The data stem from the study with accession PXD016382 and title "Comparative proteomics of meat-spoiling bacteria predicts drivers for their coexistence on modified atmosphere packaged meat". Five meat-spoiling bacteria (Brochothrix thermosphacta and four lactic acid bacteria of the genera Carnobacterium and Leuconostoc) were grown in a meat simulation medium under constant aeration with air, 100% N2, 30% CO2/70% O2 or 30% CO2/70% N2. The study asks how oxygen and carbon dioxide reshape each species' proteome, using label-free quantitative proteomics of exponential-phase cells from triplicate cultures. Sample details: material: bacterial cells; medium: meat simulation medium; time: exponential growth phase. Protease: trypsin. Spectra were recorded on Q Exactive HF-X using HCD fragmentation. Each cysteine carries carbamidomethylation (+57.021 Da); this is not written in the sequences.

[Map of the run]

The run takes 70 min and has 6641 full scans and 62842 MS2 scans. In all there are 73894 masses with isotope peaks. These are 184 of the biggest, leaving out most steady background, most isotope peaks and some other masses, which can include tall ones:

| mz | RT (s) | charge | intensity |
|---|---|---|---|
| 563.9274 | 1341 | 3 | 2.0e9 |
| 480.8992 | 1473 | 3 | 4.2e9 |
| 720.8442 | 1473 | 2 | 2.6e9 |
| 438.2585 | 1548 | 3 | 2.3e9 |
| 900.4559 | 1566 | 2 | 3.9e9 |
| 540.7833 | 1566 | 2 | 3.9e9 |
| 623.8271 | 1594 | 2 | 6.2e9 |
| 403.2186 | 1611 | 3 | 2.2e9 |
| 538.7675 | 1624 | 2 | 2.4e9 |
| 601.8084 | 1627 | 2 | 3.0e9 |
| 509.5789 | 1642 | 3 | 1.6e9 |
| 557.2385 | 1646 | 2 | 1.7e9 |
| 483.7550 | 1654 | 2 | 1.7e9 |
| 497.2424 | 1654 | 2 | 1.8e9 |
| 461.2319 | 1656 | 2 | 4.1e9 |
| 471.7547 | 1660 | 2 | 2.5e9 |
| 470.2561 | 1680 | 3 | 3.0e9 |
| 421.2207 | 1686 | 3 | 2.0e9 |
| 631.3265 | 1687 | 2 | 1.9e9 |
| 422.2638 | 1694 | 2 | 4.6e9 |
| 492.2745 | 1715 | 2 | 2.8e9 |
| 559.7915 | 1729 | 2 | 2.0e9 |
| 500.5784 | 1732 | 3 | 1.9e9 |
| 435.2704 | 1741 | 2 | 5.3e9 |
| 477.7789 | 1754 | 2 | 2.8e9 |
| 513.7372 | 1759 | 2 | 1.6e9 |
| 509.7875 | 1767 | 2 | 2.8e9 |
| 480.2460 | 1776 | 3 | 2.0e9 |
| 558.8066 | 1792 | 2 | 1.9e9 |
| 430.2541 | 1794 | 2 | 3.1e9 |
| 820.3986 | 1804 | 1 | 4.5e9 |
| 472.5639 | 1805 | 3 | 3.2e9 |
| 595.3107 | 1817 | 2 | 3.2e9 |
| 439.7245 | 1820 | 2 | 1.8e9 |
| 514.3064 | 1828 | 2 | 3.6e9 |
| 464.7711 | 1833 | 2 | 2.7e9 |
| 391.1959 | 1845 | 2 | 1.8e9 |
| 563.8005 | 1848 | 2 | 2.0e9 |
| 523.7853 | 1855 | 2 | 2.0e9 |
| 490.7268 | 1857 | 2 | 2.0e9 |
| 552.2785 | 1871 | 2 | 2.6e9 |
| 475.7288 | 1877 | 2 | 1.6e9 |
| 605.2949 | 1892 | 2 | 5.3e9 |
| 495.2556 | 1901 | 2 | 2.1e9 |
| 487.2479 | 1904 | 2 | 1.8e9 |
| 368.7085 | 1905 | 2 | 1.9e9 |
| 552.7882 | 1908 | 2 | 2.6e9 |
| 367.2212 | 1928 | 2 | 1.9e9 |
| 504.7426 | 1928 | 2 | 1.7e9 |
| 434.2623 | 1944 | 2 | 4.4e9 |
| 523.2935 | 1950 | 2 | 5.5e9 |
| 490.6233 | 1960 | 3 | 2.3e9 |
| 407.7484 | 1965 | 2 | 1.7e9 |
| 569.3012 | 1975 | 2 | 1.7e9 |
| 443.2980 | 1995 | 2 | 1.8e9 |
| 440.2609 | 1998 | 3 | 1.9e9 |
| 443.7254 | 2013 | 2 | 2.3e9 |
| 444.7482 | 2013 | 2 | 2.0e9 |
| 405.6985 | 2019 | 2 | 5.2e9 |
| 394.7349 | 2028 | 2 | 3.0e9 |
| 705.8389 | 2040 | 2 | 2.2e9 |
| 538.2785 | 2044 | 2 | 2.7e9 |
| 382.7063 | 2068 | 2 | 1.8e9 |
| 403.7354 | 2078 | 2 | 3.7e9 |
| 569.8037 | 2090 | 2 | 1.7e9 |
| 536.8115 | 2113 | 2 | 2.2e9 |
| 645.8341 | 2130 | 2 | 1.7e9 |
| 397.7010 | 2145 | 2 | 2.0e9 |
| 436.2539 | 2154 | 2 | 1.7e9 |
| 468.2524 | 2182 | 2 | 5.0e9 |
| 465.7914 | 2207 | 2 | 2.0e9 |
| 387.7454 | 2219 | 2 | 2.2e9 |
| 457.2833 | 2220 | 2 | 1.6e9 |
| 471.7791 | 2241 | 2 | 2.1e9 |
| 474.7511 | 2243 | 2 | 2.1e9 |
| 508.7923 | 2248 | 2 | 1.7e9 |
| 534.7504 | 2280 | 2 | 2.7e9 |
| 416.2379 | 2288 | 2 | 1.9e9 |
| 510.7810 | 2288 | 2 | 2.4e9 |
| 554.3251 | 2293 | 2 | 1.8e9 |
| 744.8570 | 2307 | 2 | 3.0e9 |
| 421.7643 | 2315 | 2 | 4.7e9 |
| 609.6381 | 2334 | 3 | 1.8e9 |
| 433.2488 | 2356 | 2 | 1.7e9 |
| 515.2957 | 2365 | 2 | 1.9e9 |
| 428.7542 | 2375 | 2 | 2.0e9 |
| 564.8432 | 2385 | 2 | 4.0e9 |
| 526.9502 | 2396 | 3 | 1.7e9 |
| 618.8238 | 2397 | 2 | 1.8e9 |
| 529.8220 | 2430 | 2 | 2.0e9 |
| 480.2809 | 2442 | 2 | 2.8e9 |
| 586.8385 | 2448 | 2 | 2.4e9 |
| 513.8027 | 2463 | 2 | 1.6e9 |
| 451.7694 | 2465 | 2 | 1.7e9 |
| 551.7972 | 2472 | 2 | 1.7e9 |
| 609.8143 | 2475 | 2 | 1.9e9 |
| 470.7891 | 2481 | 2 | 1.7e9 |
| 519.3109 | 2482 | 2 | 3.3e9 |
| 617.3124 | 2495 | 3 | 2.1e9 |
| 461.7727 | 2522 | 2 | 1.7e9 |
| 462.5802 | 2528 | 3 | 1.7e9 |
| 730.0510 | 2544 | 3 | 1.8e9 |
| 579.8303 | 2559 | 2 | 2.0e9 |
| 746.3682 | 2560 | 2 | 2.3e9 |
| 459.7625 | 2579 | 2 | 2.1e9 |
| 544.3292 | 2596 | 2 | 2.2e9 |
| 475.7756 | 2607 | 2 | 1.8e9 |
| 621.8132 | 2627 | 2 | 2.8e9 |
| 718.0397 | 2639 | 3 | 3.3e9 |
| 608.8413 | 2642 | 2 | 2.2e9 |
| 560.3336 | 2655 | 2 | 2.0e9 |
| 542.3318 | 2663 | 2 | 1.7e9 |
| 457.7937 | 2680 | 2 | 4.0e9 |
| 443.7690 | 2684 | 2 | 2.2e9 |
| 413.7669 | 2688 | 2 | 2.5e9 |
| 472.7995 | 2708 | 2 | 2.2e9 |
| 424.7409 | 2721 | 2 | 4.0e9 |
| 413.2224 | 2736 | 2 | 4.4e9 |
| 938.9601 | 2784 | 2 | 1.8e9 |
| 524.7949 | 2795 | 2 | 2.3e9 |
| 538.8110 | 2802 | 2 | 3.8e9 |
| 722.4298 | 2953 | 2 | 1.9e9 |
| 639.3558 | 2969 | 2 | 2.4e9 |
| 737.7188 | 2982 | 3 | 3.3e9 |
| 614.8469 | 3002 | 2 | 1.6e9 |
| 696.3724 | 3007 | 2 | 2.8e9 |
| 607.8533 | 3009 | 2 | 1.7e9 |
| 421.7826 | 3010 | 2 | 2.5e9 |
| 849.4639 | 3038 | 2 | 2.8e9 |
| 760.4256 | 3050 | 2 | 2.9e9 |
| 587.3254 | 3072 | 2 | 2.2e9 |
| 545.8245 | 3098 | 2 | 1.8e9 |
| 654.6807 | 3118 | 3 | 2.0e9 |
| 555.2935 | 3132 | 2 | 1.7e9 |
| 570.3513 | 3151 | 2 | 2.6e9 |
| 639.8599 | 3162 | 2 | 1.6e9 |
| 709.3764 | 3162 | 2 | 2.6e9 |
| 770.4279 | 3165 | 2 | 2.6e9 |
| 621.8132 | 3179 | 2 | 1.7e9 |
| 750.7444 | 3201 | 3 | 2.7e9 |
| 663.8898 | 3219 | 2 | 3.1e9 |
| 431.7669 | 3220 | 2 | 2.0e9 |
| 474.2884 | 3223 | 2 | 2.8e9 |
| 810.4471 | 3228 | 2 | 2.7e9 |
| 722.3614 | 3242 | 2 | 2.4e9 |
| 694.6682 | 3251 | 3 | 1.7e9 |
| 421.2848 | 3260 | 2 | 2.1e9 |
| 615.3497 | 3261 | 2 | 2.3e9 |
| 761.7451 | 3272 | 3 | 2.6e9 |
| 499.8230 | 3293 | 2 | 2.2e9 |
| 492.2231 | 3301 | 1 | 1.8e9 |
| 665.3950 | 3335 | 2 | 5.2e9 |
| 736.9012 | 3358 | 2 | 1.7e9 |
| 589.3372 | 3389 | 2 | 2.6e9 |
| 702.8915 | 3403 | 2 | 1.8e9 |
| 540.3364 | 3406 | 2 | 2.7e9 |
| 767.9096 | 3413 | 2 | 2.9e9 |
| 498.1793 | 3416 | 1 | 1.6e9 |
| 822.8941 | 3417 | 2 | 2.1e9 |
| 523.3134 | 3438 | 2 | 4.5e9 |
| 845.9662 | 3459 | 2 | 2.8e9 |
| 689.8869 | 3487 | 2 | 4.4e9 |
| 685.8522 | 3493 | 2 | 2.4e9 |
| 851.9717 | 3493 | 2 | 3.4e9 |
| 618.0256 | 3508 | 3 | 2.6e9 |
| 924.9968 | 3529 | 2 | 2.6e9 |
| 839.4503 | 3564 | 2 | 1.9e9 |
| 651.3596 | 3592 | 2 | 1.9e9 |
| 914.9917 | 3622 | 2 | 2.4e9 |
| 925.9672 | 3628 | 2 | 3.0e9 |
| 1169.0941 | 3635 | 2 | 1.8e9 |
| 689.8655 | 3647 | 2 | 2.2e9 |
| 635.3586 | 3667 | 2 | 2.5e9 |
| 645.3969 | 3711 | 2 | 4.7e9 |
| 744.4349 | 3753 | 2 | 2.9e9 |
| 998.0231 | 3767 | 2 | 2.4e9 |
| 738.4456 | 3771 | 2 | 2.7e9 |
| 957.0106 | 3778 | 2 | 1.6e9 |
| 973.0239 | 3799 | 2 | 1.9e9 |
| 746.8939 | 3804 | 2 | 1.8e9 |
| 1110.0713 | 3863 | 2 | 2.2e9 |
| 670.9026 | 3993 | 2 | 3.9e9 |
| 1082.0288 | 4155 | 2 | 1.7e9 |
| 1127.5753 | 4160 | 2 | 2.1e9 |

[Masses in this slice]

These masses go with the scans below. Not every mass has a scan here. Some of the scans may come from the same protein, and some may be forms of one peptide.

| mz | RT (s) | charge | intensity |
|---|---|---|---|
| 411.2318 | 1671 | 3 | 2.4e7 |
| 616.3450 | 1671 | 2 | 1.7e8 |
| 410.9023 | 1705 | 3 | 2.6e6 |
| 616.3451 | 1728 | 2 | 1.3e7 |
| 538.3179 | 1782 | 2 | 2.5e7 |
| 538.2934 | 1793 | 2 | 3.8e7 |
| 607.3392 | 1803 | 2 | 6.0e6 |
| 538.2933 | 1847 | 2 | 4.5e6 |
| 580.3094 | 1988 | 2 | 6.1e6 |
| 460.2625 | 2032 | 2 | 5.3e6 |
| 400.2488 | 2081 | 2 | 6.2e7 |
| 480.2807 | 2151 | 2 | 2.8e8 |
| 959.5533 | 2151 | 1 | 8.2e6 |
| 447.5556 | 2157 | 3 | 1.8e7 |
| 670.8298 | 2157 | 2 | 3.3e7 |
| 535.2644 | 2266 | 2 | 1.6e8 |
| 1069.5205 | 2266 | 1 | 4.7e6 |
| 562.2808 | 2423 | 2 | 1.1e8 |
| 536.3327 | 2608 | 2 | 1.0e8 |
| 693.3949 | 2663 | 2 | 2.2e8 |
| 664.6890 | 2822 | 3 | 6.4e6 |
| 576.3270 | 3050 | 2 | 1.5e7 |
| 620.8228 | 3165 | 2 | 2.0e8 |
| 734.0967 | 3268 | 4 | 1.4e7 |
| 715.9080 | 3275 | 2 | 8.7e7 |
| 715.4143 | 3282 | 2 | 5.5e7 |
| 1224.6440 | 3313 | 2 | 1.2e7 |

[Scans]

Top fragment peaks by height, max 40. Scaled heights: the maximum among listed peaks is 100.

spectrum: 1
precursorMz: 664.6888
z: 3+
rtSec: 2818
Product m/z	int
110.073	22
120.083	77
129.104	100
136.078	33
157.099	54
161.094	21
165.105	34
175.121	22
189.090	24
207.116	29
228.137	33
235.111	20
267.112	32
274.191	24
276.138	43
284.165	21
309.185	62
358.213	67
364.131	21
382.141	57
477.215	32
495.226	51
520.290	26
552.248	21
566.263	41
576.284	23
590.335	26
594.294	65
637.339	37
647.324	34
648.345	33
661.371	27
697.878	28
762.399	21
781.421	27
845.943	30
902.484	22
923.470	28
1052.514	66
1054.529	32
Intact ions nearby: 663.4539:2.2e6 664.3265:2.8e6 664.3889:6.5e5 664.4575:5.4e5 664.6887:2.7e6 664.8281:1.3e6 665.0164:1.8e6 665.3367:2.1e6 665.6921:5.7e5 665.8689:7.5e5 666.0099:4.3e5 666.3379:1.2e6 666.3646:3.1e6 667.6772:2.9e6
Peptide: STIEVNDEHLLFHVPNK (90%)
From: Daptomycin-sensing surface protein LiaX (liaX, A0AAW9JQL8)
Annotation: 358.21 = y3, 781.42 = y13²⁺, 845.94 = y14²⁺, 902.48 = y15²⁺, 189.09 = b2, 923.47 = b16²⁺, 129.10 = y1-H2O, 284.17 = b3-H2O, 161.09 = a2, 364.13 = int DEH-H2O, 382.14 = int DEH, 495.23 = int DEHL, 110.07 = immonium H, 120.08 = immonium F

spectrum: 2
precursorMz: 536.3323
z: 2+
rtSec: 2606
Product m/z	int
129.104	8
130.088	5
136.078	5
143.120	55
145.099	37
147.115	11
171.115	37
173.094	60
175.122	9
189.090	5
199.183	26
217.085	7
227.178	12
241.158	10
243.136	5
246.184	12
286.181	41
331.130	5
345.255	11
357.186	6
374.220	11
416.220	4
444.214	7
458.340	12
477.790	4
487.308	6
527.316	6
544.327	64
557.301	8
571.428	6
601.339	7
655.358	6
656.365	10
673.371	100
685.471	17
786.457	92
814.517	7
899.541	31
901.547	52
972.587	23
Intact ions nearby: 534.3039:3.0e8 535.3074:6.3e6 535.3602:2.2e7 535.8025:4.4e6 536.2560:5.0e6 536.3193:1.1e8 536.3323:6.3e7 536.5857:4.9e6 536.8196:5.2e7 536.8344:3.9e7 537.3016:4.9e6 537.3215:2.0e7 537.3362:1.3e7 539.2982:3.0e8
Peptide: VASENILVVK (99%)
From: Daptomycin-sensing surface protein LiaX (liaX, A0AAW9JQL8)
Annotation: 147.12 = y1, 246.18 = y2, 345.26 = y3, 458.34 = y4, 571.43 = y5, 685.47 = y6, 814.52 = y7, 901.55 = y8, 972.59 = y9, 171.12 = b2, 129.10 = y1-H2O, 130.09 = y1-NH3, 477.79 = y9-H2O²⁺, 143.12 = a2, 331.13 = int SEN, 444.21 = int SENI

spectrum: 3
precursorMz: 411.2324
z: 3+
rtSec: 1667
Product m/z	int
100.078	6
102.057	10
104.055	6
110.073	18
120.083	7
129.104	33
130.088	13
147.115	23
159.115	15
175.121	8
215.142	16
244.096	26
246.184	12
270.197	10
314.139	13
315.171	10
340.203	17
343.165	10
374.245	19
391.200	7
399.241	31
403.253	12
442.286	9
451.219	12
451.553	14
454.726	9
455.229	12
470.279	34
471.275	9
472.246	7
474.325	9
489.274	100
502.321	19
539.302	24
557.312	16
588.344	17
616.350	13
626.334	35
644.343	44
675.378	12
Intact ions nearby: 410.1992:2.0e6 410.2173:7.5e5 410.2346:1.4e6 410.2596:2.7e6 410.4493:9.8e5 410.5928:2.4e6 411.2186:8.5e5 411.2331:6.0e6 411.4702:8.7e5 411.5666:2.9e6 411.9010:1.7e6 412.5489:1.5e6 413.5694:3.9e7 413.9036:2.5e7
Peptide: RLEASSVN[Deamidated]GAVK (98%)
From: Daptomycin-sensing surface protein LiaX (liaX, A0AAW9JQL8)
Annotation: 147.12 = y1, 246.18 = y2, 159.12 = y3²⁺, 374.25 = y4, 489.27 = y5, 588.34 = y6, 675.38 = y7, 270.20 = b2, 399.24 = b3, 470.28 = b4, 557.31 = b5, 644.34 = b6, 129.10 = y1-H2O, 130.09 = y1-NH3, 472.25 = y5-NH3, 539.30 = b5-H2O, 626.33 = b6-H2O, 442.29 = a4, 616.35 = a6, 244.10 = int N[Deamidated]GA, 343.17 = int VN[Deamidated]GA, 102.06 = immonium E

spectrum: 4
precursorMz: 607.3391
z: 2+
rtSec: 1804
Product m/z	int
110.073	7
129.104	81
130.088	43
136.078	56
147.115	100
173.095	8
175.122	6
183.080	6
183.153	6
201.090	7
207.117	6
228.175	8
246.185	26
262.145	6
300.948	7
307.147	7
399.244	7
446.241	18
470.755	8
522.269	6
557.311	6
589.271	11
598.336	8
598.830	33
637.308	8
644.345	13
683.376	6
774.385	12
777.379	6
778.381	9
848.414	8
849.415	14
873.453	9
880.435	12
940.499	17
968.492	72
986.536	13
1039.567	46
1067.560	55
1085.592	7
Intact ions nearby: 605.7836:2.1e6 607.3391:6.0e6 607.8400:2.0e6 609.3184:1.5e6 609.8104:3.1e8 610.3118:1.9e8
Peptide: RLEASSVN[Ammonia-loss]GAVK (35%)
From: Daptomycin-sensing surface protein LiaX (liaX, A0AAW9JQL8), if the peptide is right
Annotation: 147.12 = y1, 246.19 = y2, 399.24 = b3, 557.31 = b5, 644.35 = b6, 968.49 = b10, 1067.56 = b11, 129.10 = y1-H2O, 130.09 = y1-NH3, 228.18 = y2-H2O, 880.44 = b9-NH3, 940.50 = a10, 1039.57 = a11, 598.34 = p-H2O²⁺, 598.83 = p-NH3²⁺, 173.10 = int EA-CO, 183.08 = int EA-H2O, 201.09 = int EA

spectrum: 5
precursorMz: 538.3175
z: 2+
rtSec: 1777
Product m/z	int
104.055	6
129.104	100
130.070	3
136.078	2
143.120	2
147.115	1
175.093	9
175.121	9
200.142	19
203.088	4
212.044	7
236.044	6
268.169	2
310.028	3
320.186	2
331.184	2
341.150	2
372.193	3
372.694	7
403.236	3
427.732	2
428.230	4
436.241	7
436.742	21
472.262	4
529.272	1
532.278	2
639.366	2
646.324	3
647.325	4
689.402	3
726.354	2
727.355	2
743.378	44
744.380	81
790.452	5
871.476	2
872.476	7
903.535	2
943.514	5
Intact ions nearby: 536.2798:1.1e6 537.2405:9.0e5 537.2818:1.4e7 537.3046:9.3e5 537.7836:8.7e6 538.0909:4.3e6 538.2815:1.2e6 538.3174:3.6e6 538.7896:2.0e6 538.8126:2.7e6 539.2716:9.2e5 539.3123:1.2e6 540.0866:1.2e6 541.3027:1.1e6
Peptide: ATLTGTDLKR (65%)
From: Daptomycin-sensing surface protein LiaX (liaX, A0AAW9JQL8), if the peptide is right
Annotation: 175.12 = y1, 689.40 = y6, 790.45 = y7, 903.54 = y8, 268.17 = b3-H2O

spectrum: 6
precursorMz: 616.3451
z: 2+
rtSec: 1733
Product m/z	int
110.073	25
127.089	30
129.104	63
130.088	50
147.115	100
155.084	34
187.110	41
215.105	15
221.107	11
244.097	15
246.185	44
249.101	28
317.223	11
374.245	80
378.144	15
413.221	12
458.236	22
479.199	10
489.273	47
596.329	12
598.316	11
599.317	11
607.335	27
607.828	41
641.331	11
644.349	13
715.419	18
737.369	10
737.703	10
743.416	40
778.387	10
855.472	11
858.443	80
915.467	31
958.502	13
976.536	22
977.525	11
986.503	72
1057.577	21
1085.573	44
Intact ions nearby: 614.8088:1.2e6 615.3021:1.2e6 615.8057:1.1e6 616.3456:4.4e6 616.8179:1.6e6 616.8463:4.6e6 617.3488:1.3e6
The same neutral mass as scan 3, at another charge. Recurring here: that scan's b6, y1, y2, y4 and y5.
Peptide: RLEASSVN[Deamidated]GAVK (99%)
From: Daptomycin-sensing surface protein LiaX (liaX, A0AAW9JQL8)
Annotation: 147.12 = y1, 246.19 = y2, 317.22 = y3, 374.25 = y4, 489.27 = y5, 644.35 = b6, 743.42 = b7, 858.44 = b8, 915.47 = b9, 458.24 = b9²⁺, 986.50 = b10, 1085.57 = b11, 129.10 = y1-H2O, 130.09 = y1-NH3, 1057.58 = y11-H2O, 715.42 = a7, 958.50 = a10, 607.34 = p-H2O²⁺, 607.83 = p-NH3²⁺, 187.11 = int SV, 215.11 = int VN[Deamidated], 244.10 = int N[Deamidated]GA

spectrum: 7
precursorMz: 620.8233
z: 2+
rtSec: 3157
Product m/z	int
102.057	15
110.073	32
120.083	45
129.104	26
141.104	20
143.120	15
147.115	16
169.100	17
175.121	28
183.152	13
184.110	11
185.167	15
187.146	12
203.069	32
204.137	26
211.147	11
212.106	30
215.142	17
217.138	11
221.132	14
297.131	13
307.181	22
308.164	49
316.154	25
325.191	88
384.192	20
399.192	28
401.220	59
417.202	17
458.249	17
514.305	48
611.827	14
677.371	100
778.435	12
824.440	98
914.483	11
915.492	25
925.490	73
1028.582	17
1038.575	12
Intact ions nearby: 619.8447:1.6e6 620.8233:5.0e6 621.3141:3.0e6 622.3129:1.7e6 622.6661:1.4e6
Peptide: SDLTFYLPER (99%)
From: Daptomycin-sensing surface protein LiaX (liaX, A0AAW9JQL8)
Annotation: 175.12 = y1, 401.22 = y3, 514.31 = y4, 677.37 = y5, 824.44 = y6, 925.49 = y7, 1038.58 = y8, 203.07 = b2, 316.15 = b3, 417.20 = b4, 384.19 = y3-NH3, 399.19 = b4-H2O, 183.15 = int LP-CO, 187.15 = int LT-CO, 211.15 = int LP, 215.14 = int LT, 102.06 = immonium E, 120.08 = immonium F

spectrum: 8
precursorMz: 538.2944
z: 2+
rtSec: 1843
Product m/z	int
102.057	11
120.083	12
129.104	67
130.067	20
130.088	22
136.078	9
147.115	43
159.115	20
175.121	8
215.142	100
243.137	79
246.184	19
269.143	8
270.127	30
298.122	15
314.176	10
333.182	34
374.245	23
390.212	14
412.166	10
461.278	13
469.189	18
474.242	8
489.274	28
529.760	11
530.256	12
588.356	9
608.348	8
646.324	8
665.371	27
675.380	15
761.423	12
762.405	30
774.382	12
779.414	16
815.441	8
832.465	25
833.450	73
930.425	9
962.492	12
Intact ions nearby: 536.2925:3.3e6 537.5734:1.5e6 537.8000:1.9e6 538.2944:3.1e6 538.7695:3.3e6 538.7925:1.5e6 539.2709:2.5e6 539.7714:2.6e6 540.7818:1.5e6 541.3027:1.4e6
Compared with scan 3, the neutral mass is about 156.10 Da lighter. Recurring here: scan 3's y1, y2, y4, y5 and y7. Shifted by that mass: scan 3's b3 to 243.14 (b2 here), b4 to 314.18 (b3 here).
Peptide: LEASSVN[Deamidated]GAVK (99%)
From: Daptomycin-sensing surface protein LiaX (liaX, A0AAW9JQL8)
Annotation: 147.12 = y1, 246.18 = y2, 374.25 = y4, 489.27 = y5, 675.38 = y7, 762.41 = y8, 833.45 = y9, 962.49 = y10, 243.14 = b2, 314.18 = b3, 129.10 = y1-H2O, 130.09 = y1-NH3, 815.44 = y9-H2O, 215.14 = a2, 102.06 = immonium E

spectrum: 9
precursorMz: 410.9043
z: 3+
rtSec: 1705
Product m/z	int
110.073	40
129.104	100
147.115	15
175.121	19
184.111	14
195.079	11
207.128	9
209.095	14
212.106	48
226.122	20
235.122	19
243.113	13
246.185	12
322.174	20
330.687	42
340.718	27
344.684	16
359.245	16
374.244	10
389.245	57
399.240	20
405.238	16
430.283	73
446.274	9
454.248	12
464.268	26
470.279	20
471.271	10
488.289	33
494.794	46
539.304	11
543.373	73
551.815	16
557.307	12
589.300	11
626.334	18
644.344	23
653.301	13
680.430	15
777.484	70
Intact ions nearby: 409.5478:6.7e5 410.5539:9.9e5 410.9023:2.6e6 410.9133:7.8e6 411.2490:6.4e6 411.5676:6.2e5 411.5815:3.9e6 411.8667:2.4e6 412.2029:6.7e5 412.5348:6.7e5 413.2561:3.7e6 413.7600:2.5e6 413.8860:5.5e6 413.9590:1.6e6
Compared with scan 3, this peptide measures about 0.98 Da lighter. Shared peaks include scan 3's b3, b4, b5, b6, y1, y2 and y4. Shifted by that mass: that scan's y5 to 488.29.
Peptide: RLEASSVNGAVK (99%)
From: Daptomycin-sensing surface protein LiaX (liaX, A0AAW9JQL8)
Annotation: 147.12 = y1, 246.19 = y2, 374.24 = y4, 488.29 = y5, 399.24 = b3, 470.28 = b4, 557.31 = b5, 644.34 = b6, 129.10 = y1-H2O, 539.30 = b5-H2O, 626.33 = b6-H2O
Probably co-isolated: KNPNPHLAIAR [z=3] - 175.12 = y1, 359.25 = y3, 430.28 = y4, 454.25 = b4, 680.43 = y6, 777.48 = y7

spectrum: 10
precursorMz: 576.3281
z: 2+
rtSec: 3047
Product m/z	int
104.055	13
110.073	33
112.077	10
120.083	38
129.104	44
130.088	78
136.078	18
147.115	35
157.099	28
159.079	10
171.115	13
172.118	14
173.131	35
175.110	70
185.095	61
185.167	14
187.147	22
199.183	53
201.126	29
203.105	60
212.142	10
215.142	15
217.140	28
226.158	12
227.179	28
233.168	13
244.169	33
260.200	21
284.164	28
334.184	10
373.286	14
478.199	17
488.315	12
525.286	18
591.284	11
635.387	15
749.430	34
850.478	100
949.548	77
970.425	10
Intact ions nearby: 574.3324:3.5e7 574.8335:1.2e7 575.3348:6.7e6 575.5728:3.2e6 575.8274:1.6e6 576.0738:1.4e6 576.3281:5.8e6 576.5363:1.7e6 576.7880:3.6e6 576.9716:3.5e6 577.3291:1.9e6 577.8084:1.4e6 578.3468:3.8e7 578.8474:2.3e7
Peptide: LSTTTGSIMLK (98%)
From: Daptomycin-sensing surface protein LiaX (liaX, A0AAW9JQL8)
Annotation: 147.12 = y1, 260.20 = y2, 749.43 = y7, 850.48 = y8, 201.13 = b2, 129.10 = y1-H2O, 130.09 = y1-NH3, 284.16 = b3-H2O, 173.13 = a2, 104.06 = immonium M

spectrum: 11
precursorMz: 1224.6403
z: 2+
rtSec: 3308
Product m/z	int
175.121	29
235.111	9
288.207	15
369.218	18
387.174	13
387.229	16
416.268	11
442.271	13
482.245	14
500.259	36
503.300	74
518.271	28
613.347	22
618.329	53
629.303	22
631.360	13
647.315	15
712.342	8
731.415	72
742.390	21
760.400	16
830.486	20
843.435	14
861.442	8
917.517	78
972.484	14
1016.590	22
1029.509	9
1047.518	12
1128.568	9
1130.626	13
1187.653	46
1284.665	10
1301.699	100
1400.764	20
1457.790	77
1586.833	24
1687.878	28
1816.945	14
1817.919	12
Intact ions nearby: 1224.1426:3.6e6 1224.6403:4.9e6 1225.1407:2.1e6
Peptide: LTATMLETEGVNGNVSVLDSQIR at M+1 (99%)
From: Daptomycin-sensing surface protein LiaX (liaX, A0AAW9JQL8)
Annotation: 175.12 = y1, 288.21 = y2, 416.27 = y3, 503.30 = y4, 618.33 = y5, 731.42 = y6, 830.49 = y7, 917.52 = y8, 1016.59 = y9, 1130.63 = y10, 1187.65 = y11, 1301.70 = y12, 1400.76 = y13, 1457.79 = y14, 1586.83 = y15, 1687.88 = y16, 387.23 = b4, 518.27 = b5, 631.36 = b6, 760.40 = b7, 861.44 = b8, 1047.52 = b10, 1284.67 = y12-NH3, 369.22 = b4-H2O, 500.26 = b5-H2O, 613.35 = b6-H2O, 742.39 = b7-H2O, 843.44 = b8-H2O, 972.48 = b9-H2O, 1029.51 = b10-H2O, 1128.57 = b11-H2O

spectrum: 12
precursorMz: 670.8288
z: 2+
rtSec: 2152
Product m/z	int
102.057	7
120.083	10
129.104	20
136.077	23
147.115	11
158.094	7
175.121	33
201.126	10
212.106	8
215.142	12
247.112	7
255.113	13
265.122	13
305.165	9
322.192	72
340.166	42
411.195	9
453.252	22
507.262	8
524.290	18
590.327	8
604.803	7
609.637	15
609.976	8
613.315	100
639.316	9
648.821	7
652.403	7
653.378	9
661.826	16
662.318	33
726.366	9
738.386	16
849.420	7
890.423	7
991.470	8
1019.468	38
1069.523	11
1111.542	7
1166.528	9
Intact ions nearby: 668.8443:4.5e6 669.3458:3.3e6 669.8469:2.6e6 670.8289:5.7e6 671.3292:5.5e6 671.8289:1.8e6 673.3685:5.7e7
Peptide: DRTNQFQEFR (99%)
From: Daptomycin-sensing surface protein LiaX (liaX, A0AAW9JQL8)
Annotation: 175.12 = y1, 322.19 = y2, 726.37 = y5, 1069.52 = y8, 613.32 = y9²⁺, 890.42 = b7, 1019.47 = b8, 1166.53 = b9, 158.09 = y1-NH3, 305.17 = y2-NH3, 604.80 = y9-NH3²⁺, 255.11 = b2-NH3, 991.47 = a8, 661.83 = p-H2O²⁺, 662.32 = p-NH3²⁺, 102.06 = immonium E, 120.08 = immonium F

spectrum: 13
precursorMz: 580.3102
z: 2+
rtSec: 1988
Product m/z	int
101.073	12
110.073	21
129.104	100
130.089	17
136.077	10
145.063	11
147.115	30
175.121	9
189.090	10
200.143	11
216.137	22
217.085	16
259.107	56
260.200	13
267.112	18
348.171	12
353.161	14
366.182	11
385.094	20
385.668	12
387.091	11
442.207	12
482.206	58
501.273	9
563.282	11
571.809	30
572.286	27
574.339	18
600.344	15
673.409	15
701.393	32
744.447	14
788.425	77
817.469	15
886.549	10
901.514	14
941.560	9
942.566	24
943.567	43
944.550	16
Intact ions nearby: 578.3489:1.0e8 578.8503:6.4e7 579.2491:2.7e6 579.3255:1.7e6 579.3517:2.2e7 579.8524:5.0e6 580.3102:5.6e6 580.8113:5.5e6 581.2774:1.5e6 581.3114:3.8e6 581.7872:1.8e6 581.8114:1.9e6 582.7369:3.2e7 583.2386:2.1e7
Peptide: SGNLSTVN[Ammonia-loss]GTVK (70%)
From: Daptomycin-sensing surface protein LiaX (liaX, A0AAW9JQL8), if the peptide is right
Annotation: 147.12 = y1, 501.27 = y5, 600.34 = y6, 701.39 = y7, 788.43 = y8, 901.51 = y9, 145.06 = b2, 259.11 = b3, 129.10 = y1-H2O, 130.09 = y1-NH3

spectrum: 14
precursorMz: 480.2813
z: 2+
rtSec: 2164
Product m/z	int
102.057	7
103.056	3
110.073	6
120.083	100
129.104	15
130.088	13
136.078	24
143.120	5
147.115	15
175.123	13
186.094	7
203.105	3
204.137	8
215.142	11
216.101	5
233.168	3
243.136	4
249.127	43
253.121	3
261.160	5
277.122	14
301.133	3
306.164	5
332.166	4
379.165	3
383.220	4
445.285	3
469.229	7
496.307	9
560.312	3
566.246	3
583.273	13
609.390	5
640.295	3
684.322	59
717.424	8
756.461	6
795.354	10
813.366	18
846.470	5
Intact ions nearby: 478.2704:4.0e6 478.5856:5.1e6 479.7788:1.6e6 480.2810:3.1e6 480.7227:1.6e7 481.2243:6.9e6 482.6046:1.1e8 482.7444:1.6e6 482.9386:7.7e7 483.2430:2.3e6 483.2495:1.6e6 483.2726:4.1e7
Peptide: LENTEIIK (90%)
From: Daptomycin-sensing surface protein LiaX (liaX, A0AAW9JQL8)
Annotation: 147.12 = y1, 717.42 = y6, 846.47 = y7, 243.14 = b2, 130.09 = y1-NH3, 215.14 = a2

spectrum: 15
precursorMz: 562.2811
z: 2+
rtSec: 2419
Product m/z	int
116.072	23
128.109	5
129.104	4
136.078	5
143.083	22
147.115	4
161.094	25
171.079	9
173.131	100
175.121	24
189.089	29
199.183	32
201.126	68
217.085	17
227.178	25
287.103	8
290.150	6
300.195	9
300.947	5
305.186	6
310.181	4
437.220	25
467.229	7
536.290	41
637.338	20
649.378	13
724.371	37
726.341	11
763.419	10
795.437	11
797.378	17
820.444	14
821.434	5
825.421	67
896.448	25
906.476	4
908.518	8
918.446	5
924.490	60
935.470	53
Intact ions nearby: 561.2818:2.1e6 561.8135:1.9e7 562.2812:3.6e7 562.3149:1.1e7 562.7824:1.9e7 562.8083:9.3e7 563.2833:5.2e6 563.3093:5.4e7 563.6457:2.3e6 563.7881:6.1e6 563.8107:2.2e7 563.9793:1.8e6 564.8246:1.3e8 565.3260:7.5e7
Peptide: STN[Deamidated]GNIVFDR (99%)
From: Daptomycin-sensing surface protein LiaX (liaX, A0AAW9JQL8)
Annotation: 175.12 = y1, 290.15 = y2, 437.22 = y3, 536.29 = y4, 649.38 = y5, 763.42 = y6, 820.44 = y7, 935.47 = y8, 189.09 = b2, 918.45 = y8-NH3, 171.08 = b2-H2O, 161.09 = a2, 287.10 = int N[Deamidated]GN

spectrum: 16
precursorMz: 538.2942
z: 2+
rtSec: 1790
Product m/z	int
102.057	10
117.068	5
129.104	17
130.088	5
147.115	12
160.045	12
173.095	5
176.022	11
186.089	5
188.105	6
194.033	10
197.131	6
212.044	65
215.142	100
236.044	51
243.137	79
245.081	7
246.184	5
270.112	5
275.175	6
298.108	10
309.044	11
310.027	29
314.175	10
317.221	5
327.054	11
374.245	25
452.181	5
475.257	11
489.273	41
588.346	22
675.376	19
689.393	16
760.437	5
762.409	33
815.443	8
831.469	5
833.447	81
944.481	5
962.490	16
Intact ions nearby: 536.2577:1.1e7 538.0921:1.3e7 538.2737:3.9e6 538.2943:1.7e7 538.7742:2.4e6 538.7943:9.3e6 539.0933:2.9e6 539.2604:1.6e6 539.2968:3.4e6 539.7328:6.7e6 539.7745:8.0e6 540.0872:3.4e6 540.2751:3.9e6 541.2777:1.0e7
Same precursor as scan 8. Recurring here: that scan's y1, y2, y4, y5, y7, y8, y9 and y10.
Peptide: LEASSVN[Deamidated]GAVK (99%)
From: Daptomycin-sensing surface protein LiaX (liaX, A0AAW9JQL8)
Annotation: 147.12 = y1, 246.18 = y2, 317.22 = y3, 374.25 = y4, 489.27 = y5, 588.35 = y6, 675.38 = y7, 762.41 = y8, 833.45 = y9, 962.49 = y10, 243.14 = b2, 314.18 = b3, 129.10 = y1-H2O, 130.09 = y1-NH3, 815.44 = y9-H2O, 944.48 = y10-H2O, 215.14 = a2, 102.06 = immonium E

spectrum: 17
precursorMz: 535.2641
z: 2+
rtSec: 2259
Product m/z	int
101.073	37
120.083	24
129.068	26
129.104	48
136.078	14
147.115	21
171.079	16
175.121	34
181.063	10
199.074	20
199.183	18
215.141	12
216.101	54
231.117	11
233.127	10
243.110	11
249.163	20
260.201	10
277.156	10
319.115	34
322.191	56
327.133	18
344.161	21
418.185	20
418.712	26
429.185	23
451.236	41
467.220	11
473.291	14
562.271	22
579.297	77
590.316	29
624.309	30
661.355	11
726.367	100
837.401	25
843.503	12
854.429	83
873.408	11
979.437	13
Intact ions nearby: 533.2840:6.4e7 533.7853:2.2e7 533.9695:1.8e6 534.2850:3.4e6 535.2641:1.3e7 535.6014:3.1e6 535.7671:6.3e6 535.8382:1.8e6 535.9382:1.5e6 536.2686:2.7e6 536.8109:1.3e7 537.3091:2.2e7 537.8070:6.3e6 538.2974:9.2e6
Against scan 12, the neutral mass is about 271.13 Da lighter. The peaks in common include that scan's y1, y2 and y5.
Peptide: TNQFQEFR (99%)
From: Daptomycin-sensing surface protein LiaX (liaX, A0AAW9JQL8)
Annotation: 175.12 = y1, 322.19 = y2, 451.24 = y3, 579.30 = y4, 726.37 = y5, 854.43 = y6, 216.10 = b2, 344.16 = b3, 562.27 = y4-NH3, 837.40 = y6-NH3, 418.71 = y6-H2O²⁺, 199.07 = b2-NH3, 327.13 = b3-NH3, 243.11 = int NQ, 101.07 = immonium Q, 120.08 = immonium F

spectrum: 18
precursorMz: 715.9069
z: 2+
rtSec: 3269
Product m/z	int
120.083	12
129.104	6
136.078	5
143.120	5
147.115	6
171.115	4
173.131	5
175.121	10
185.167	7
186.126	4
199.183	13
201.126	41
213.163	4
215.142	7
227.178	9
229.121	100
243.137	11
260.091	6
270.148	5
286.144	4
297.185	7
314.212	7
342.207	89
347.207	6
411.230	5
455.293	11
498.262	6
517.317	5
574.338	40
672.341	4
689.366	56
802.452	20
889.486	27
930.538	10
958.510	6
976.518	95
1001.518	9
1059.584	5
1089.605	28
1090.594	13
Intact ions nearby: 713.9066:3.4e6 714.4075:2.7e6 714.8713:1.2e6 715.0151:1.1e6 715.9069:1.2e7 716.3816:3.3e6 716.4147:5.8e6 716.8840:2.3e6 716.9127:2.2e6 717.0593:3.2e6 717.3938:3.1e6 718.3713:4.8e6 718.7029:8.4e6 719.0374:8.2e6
Peptide: DLLISSIN[Deamidated]GGITAR (99%)
From: Daptomycin-sensing surface protein LiaX (liaX, A0AAW9JQL8)
Annotation: 175.12 = y1, 347.21 = y3, 517.32 = y5, 574.34 = y6, 689.37 = y7, 802.45 = y8, 889.49 = y9, 976.52 = y10, 1089.61 = y11, 229.12 = b2, 342.21 = b3, 455.29 = b4, 672.34 = y7-NH3, 958.51 = y10-H2O, 201.13 = a2, 314.21 = a3, 143.12 = int GI-CO, 171.12 = int GI, 199.18 = int LL-CO, 215.14 = int IT, 227.18 = int LL, 286.14 = int IN[Deamidated]G

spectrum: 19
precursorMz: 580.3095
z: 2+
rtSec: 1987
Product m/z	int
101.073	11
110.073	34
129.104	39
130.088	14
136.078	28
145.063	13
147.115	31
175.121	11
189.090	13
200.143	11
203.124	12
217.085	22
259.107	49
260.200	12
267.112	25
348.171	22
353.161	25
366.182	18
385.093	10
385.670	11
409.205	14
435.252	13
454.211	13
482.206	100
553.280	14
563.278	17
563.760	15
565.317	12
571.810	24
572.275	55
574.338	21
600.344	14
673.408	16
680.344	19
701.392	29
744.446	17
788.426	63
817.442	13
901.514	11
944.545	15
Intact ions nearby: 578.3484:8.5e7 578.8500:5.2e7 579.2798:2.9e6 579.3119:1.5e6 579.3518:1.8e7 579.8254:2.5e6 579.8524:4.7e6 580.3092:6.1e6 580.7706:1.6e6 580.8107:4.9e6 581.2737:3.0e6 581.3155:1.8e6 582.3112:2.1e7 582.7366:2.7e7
Peptide: SGNLSTVN[Ammonia-loss]GTVK (70%)
From: Daptomycin-sensing surface protein LiaX (liaX, A0AAW9JQL8), if the peptide is right
Annotation: 147.12 = y1, 600.34 = y6, 701.39 = y7, 788.43 = y8, 901.51 = y9, 145.06 = b2, 259.11 = b3, 129.10 = y1-H2O, 130.09 = y1-NH3

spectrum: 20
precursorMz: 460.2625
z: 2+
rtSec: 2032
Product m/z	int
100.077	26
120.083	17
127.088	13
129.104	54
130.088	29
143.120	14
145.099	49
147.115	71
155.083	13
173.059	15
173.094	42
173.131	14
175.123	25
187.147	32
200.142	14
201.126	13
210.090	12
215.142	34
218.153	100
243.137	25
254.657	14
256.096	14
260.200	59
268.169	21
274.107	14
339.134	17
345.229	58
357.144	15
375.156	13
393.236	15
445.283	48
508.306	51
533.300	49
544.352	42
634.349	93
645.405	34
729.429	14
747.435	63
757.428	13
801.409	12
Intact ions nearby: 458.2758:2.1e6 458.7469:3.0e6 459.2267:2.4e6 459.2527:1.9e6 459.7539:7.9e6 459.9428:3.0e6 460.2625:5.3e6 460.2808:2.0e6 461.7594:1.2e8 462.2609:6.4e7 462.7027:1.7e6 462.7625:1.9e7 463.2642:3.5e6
Peptide: ATLTGTDLK (90%)
From: Daptomycin-sensing surface protein LiaX (liaX, A0AAW9JQL8)
Annotation: 147.12 = y1, 260.20 = y2, 533.30 = y5, 634.35 = y6, 747.44 = y7, 173.09 = b2, 129.10 = y1-H2O, 130.09 = y1-NH3, 729.43 = y7-H2O, 155.08 = b2-H2O, 268.17 = b3-H2O, 145.10 = a2, 256.10 = int GTD-H2O, 274.11 = int GTD, 375.16 = int TGTD

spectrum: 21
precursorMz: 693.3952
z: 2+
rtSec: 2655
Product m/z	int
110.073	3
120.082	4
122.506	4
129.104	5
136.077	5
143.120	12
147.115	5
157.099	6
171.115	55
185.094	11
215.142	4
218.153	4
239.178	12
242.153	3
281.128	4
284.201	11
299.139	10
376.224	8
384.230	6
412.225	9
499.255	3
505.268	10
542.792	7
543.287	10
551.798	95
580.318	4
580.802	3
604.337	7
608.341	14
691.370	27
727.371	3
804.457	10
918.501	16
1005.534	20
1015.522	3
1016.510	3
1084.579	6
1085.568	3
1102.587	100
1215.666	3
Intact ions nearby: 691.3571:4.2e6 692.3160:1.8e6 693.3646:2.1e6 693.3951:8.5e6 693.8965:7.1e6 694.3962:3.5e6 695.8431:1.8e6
Peptide: VAIPSNLSVEGTAK (99%)
From: Daptomycin-sensing surface protein LiaX (liaX, A0AAW9JQL8)
Annotation: 147.12 = y1, 218.15 = y2, 376.22 = y4, 505.27 = y5, 604.34 = y6, 691.37 = y7, 804.46 = y8, 918.50 = y9, 1005.53 = y10, 1102.59 = y11, 551.80 = y11²⁺, 1215.67 = y12, 608.34 = y12²⁺, 171.12 = b2, 284.20 = b3, 129.10 = y1-H2O, 1084.58 = y11-H2O, 1085.57 = y11-NH3, 542.79 = y11-H2O²⁺, 543.29 = y11-NH3²⁺, 143.12 = a2, 157.10 = int PS-CO, 185.09 = int PS, 281.13 = int PSN-H2O, 299.14 = int PSN, 412.23 = int IPSN, 499.26 = int PSNLS

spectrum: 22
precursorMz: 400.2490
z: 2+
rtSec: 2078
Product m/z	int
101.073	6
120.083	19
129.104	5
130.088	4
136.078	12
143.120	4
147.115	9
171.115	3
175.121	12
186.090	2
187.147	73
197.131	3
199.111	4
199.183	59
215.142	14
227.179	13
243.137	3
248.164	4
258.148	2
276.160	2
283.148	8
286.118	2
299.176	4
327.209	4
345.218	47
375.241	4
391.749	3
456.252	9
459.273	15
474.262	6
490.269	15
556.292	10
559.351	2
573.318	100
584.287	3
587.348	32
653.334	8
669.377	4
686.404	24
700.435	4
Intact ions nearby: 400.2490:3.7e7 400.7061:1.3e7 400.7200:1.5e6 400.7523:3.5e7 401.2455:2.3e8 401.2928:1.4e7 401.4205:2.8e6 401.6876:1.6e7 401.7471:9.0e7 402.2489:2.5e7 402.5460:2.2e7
Peptide: LLNGNLR (99%)
From: Daptomycin-sensing surface protein LiaX (liaX, A0AAW9JQL8)
Annotation: 175.12 = y1, 459.27 = y4, 573.32 = y5, 686.40 = y6, 227.18 = b2, 556.29 = y5-NH3, 669.38 = y6-NH3, 199.18 = a2, 286.12 = int NGN
Probably co-isolated: TLLEPTK [z=2] - 147.12 = y1, 215.14 = b2, 248.16 = y2, 345.22 = y3, 474.26 = y4, 587.35 = y5, 700.44 = y6

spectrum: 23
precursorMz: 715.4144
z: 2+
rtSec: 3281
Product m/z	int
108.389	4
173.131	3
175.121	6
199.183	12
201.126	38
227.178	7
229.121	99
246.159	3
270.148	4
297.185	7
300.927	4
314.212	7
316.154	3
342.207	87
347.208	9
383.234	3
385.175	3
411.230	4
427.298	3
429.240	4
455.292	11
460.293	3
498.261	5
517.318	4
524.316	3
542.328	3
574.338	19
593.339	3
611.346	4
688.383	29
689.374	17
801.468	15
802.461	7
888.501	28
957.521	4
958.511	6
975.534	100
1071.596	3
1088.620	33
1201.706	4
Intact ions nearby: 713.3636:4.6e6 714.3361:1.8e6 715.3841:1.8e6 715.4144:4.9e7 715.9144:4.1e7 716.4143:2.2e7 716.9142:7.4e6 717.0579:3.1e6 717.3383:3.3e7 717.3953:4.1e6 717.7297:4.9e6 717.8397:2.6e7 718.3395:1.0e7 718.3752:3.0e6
Compared with scan 18, the neutral mass is about 0.98 Da lighter. Shared peaks include scan 18's b2, b3, b4, y1, y3, y5 and y6. Moved by the same mass: scan 18's y7 to 688.38, y8 to 801.47, y9 to 888.50, y10 to 975.53, y11 to 1088.62.
Peptide: DLLISSINGGITAR (99%)
From: Daptomycin-sensing surface protein LiaX (liaX, A0AAW9JQL8)
Annotation: 175.12 = y1, 246.16 = y2, 347.21 = y3, 460.29 = y4, 517.32 = y5, 574.34 = y6, 688.38 = y7, 801.47 = y8, 888.50 = y9, 975.53 = y10, 1088.62 = y11, 1201.71 = y12, 229.12 = b2, 342.21 = b3, 455.29 = b4, 542.33 = b5, 957.52 = y10-H2O, 958.51 = y10-NH3, 1071.60 = y11-NH3, 524.32 = b5-H2O, 611.35 = b6-H2O, 201.13 = a2, 314.21 = a3, 427.30 = a4, 199.18 = int LL-CO, 227.18 = int LL

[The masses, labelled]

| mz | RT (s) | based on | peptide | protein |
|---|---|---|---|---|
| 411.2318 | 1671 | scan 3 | RLEASSVN[Deamidated]GAVK | liaX |
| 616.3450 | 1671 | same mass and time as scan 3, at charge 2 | RLEASSVN[Deamidated]GAVK | liaX |
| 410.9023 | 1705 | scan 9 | RLEASSVNGAVK | liaX |
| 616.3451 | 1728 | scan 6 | RLEASSVN[Deamidated]GAVK | liaX |
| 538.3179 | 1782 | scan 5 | ATLTGTDLKR (uncertain) | liaX, if the peptide is right |
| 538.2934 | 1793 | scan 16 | LEASSVN[Deamidated]GAVK | liaX |
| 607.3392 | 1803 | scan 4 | RLEASSVN[Ammonia-loss]GAVK (only a guess) | liaX, if the peptide is right |
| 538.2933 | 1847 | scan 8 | LEASSVN[Deamidated]GAVK | liaX |
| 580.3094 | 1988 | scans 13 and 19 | SGNLSTVN[Ammonia-loss]GTVK (uncertain) | liaX, if the peptide is right |
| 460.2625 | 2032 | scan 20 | ATLTGTDLK | liaX |
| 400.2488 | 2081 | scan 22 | LLNGNLR | liaX |
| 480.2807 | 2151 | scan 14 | LENTEIIK | liaX |
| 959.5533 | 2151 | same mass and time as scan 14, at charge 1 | LENTEIIK | liaX |
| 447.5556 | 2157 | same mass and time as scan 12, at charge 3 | DRTNQFQEFR | liaX |
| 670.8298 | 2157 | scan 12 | DRTNQFQEFR | liaX |
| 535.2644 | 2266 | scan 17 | TNQFQEFR | liaX |
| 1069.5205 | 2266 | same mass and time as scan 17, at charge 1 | TNQFQEFR | liaX |
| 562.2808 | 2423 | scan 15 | STN[Deamidated]GNIVFDR | liaX |
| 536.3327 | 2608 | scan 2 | VASENILVVK | liaX |
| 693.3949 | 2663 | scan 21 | VAIPSNLSVEGTAK | liaX |
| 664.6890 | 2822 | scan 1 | STIEVNDEHLLFHVPNK | liaX |
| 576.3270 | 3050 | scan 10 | LSTTTGSIMLK | liaX |
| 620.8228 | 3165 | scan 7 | SDLTFYLPER | liaX |
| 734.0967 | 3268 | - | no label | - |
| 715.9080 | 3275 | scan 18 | DLLISSIN[Deamidated]GGITAR | liaX |
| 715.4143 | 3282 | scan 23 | DLLISSINGGITAR | liaX |
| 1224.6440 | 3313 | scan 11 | LTATMLETEGVNGNVSVLDSQIR at M+1 | liaX |

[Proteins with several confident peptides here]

- Scans 1, 2, 3, 6, 7, 8, 9, 10, 11, 12, 14, 15, 16, 17, 18, 20, 21, 22 and 23: 15 peptides of Daptomycin-sensing surface protein LiaX (liaX, A0AAW9JQL8). These scans cover residues 319-335, 339-348, 357-363, 376-422, 439-473, 483-490, 494-503 and 505-525 of its 528 residues. Scans 4, 5, 13 and 19 may belong here too.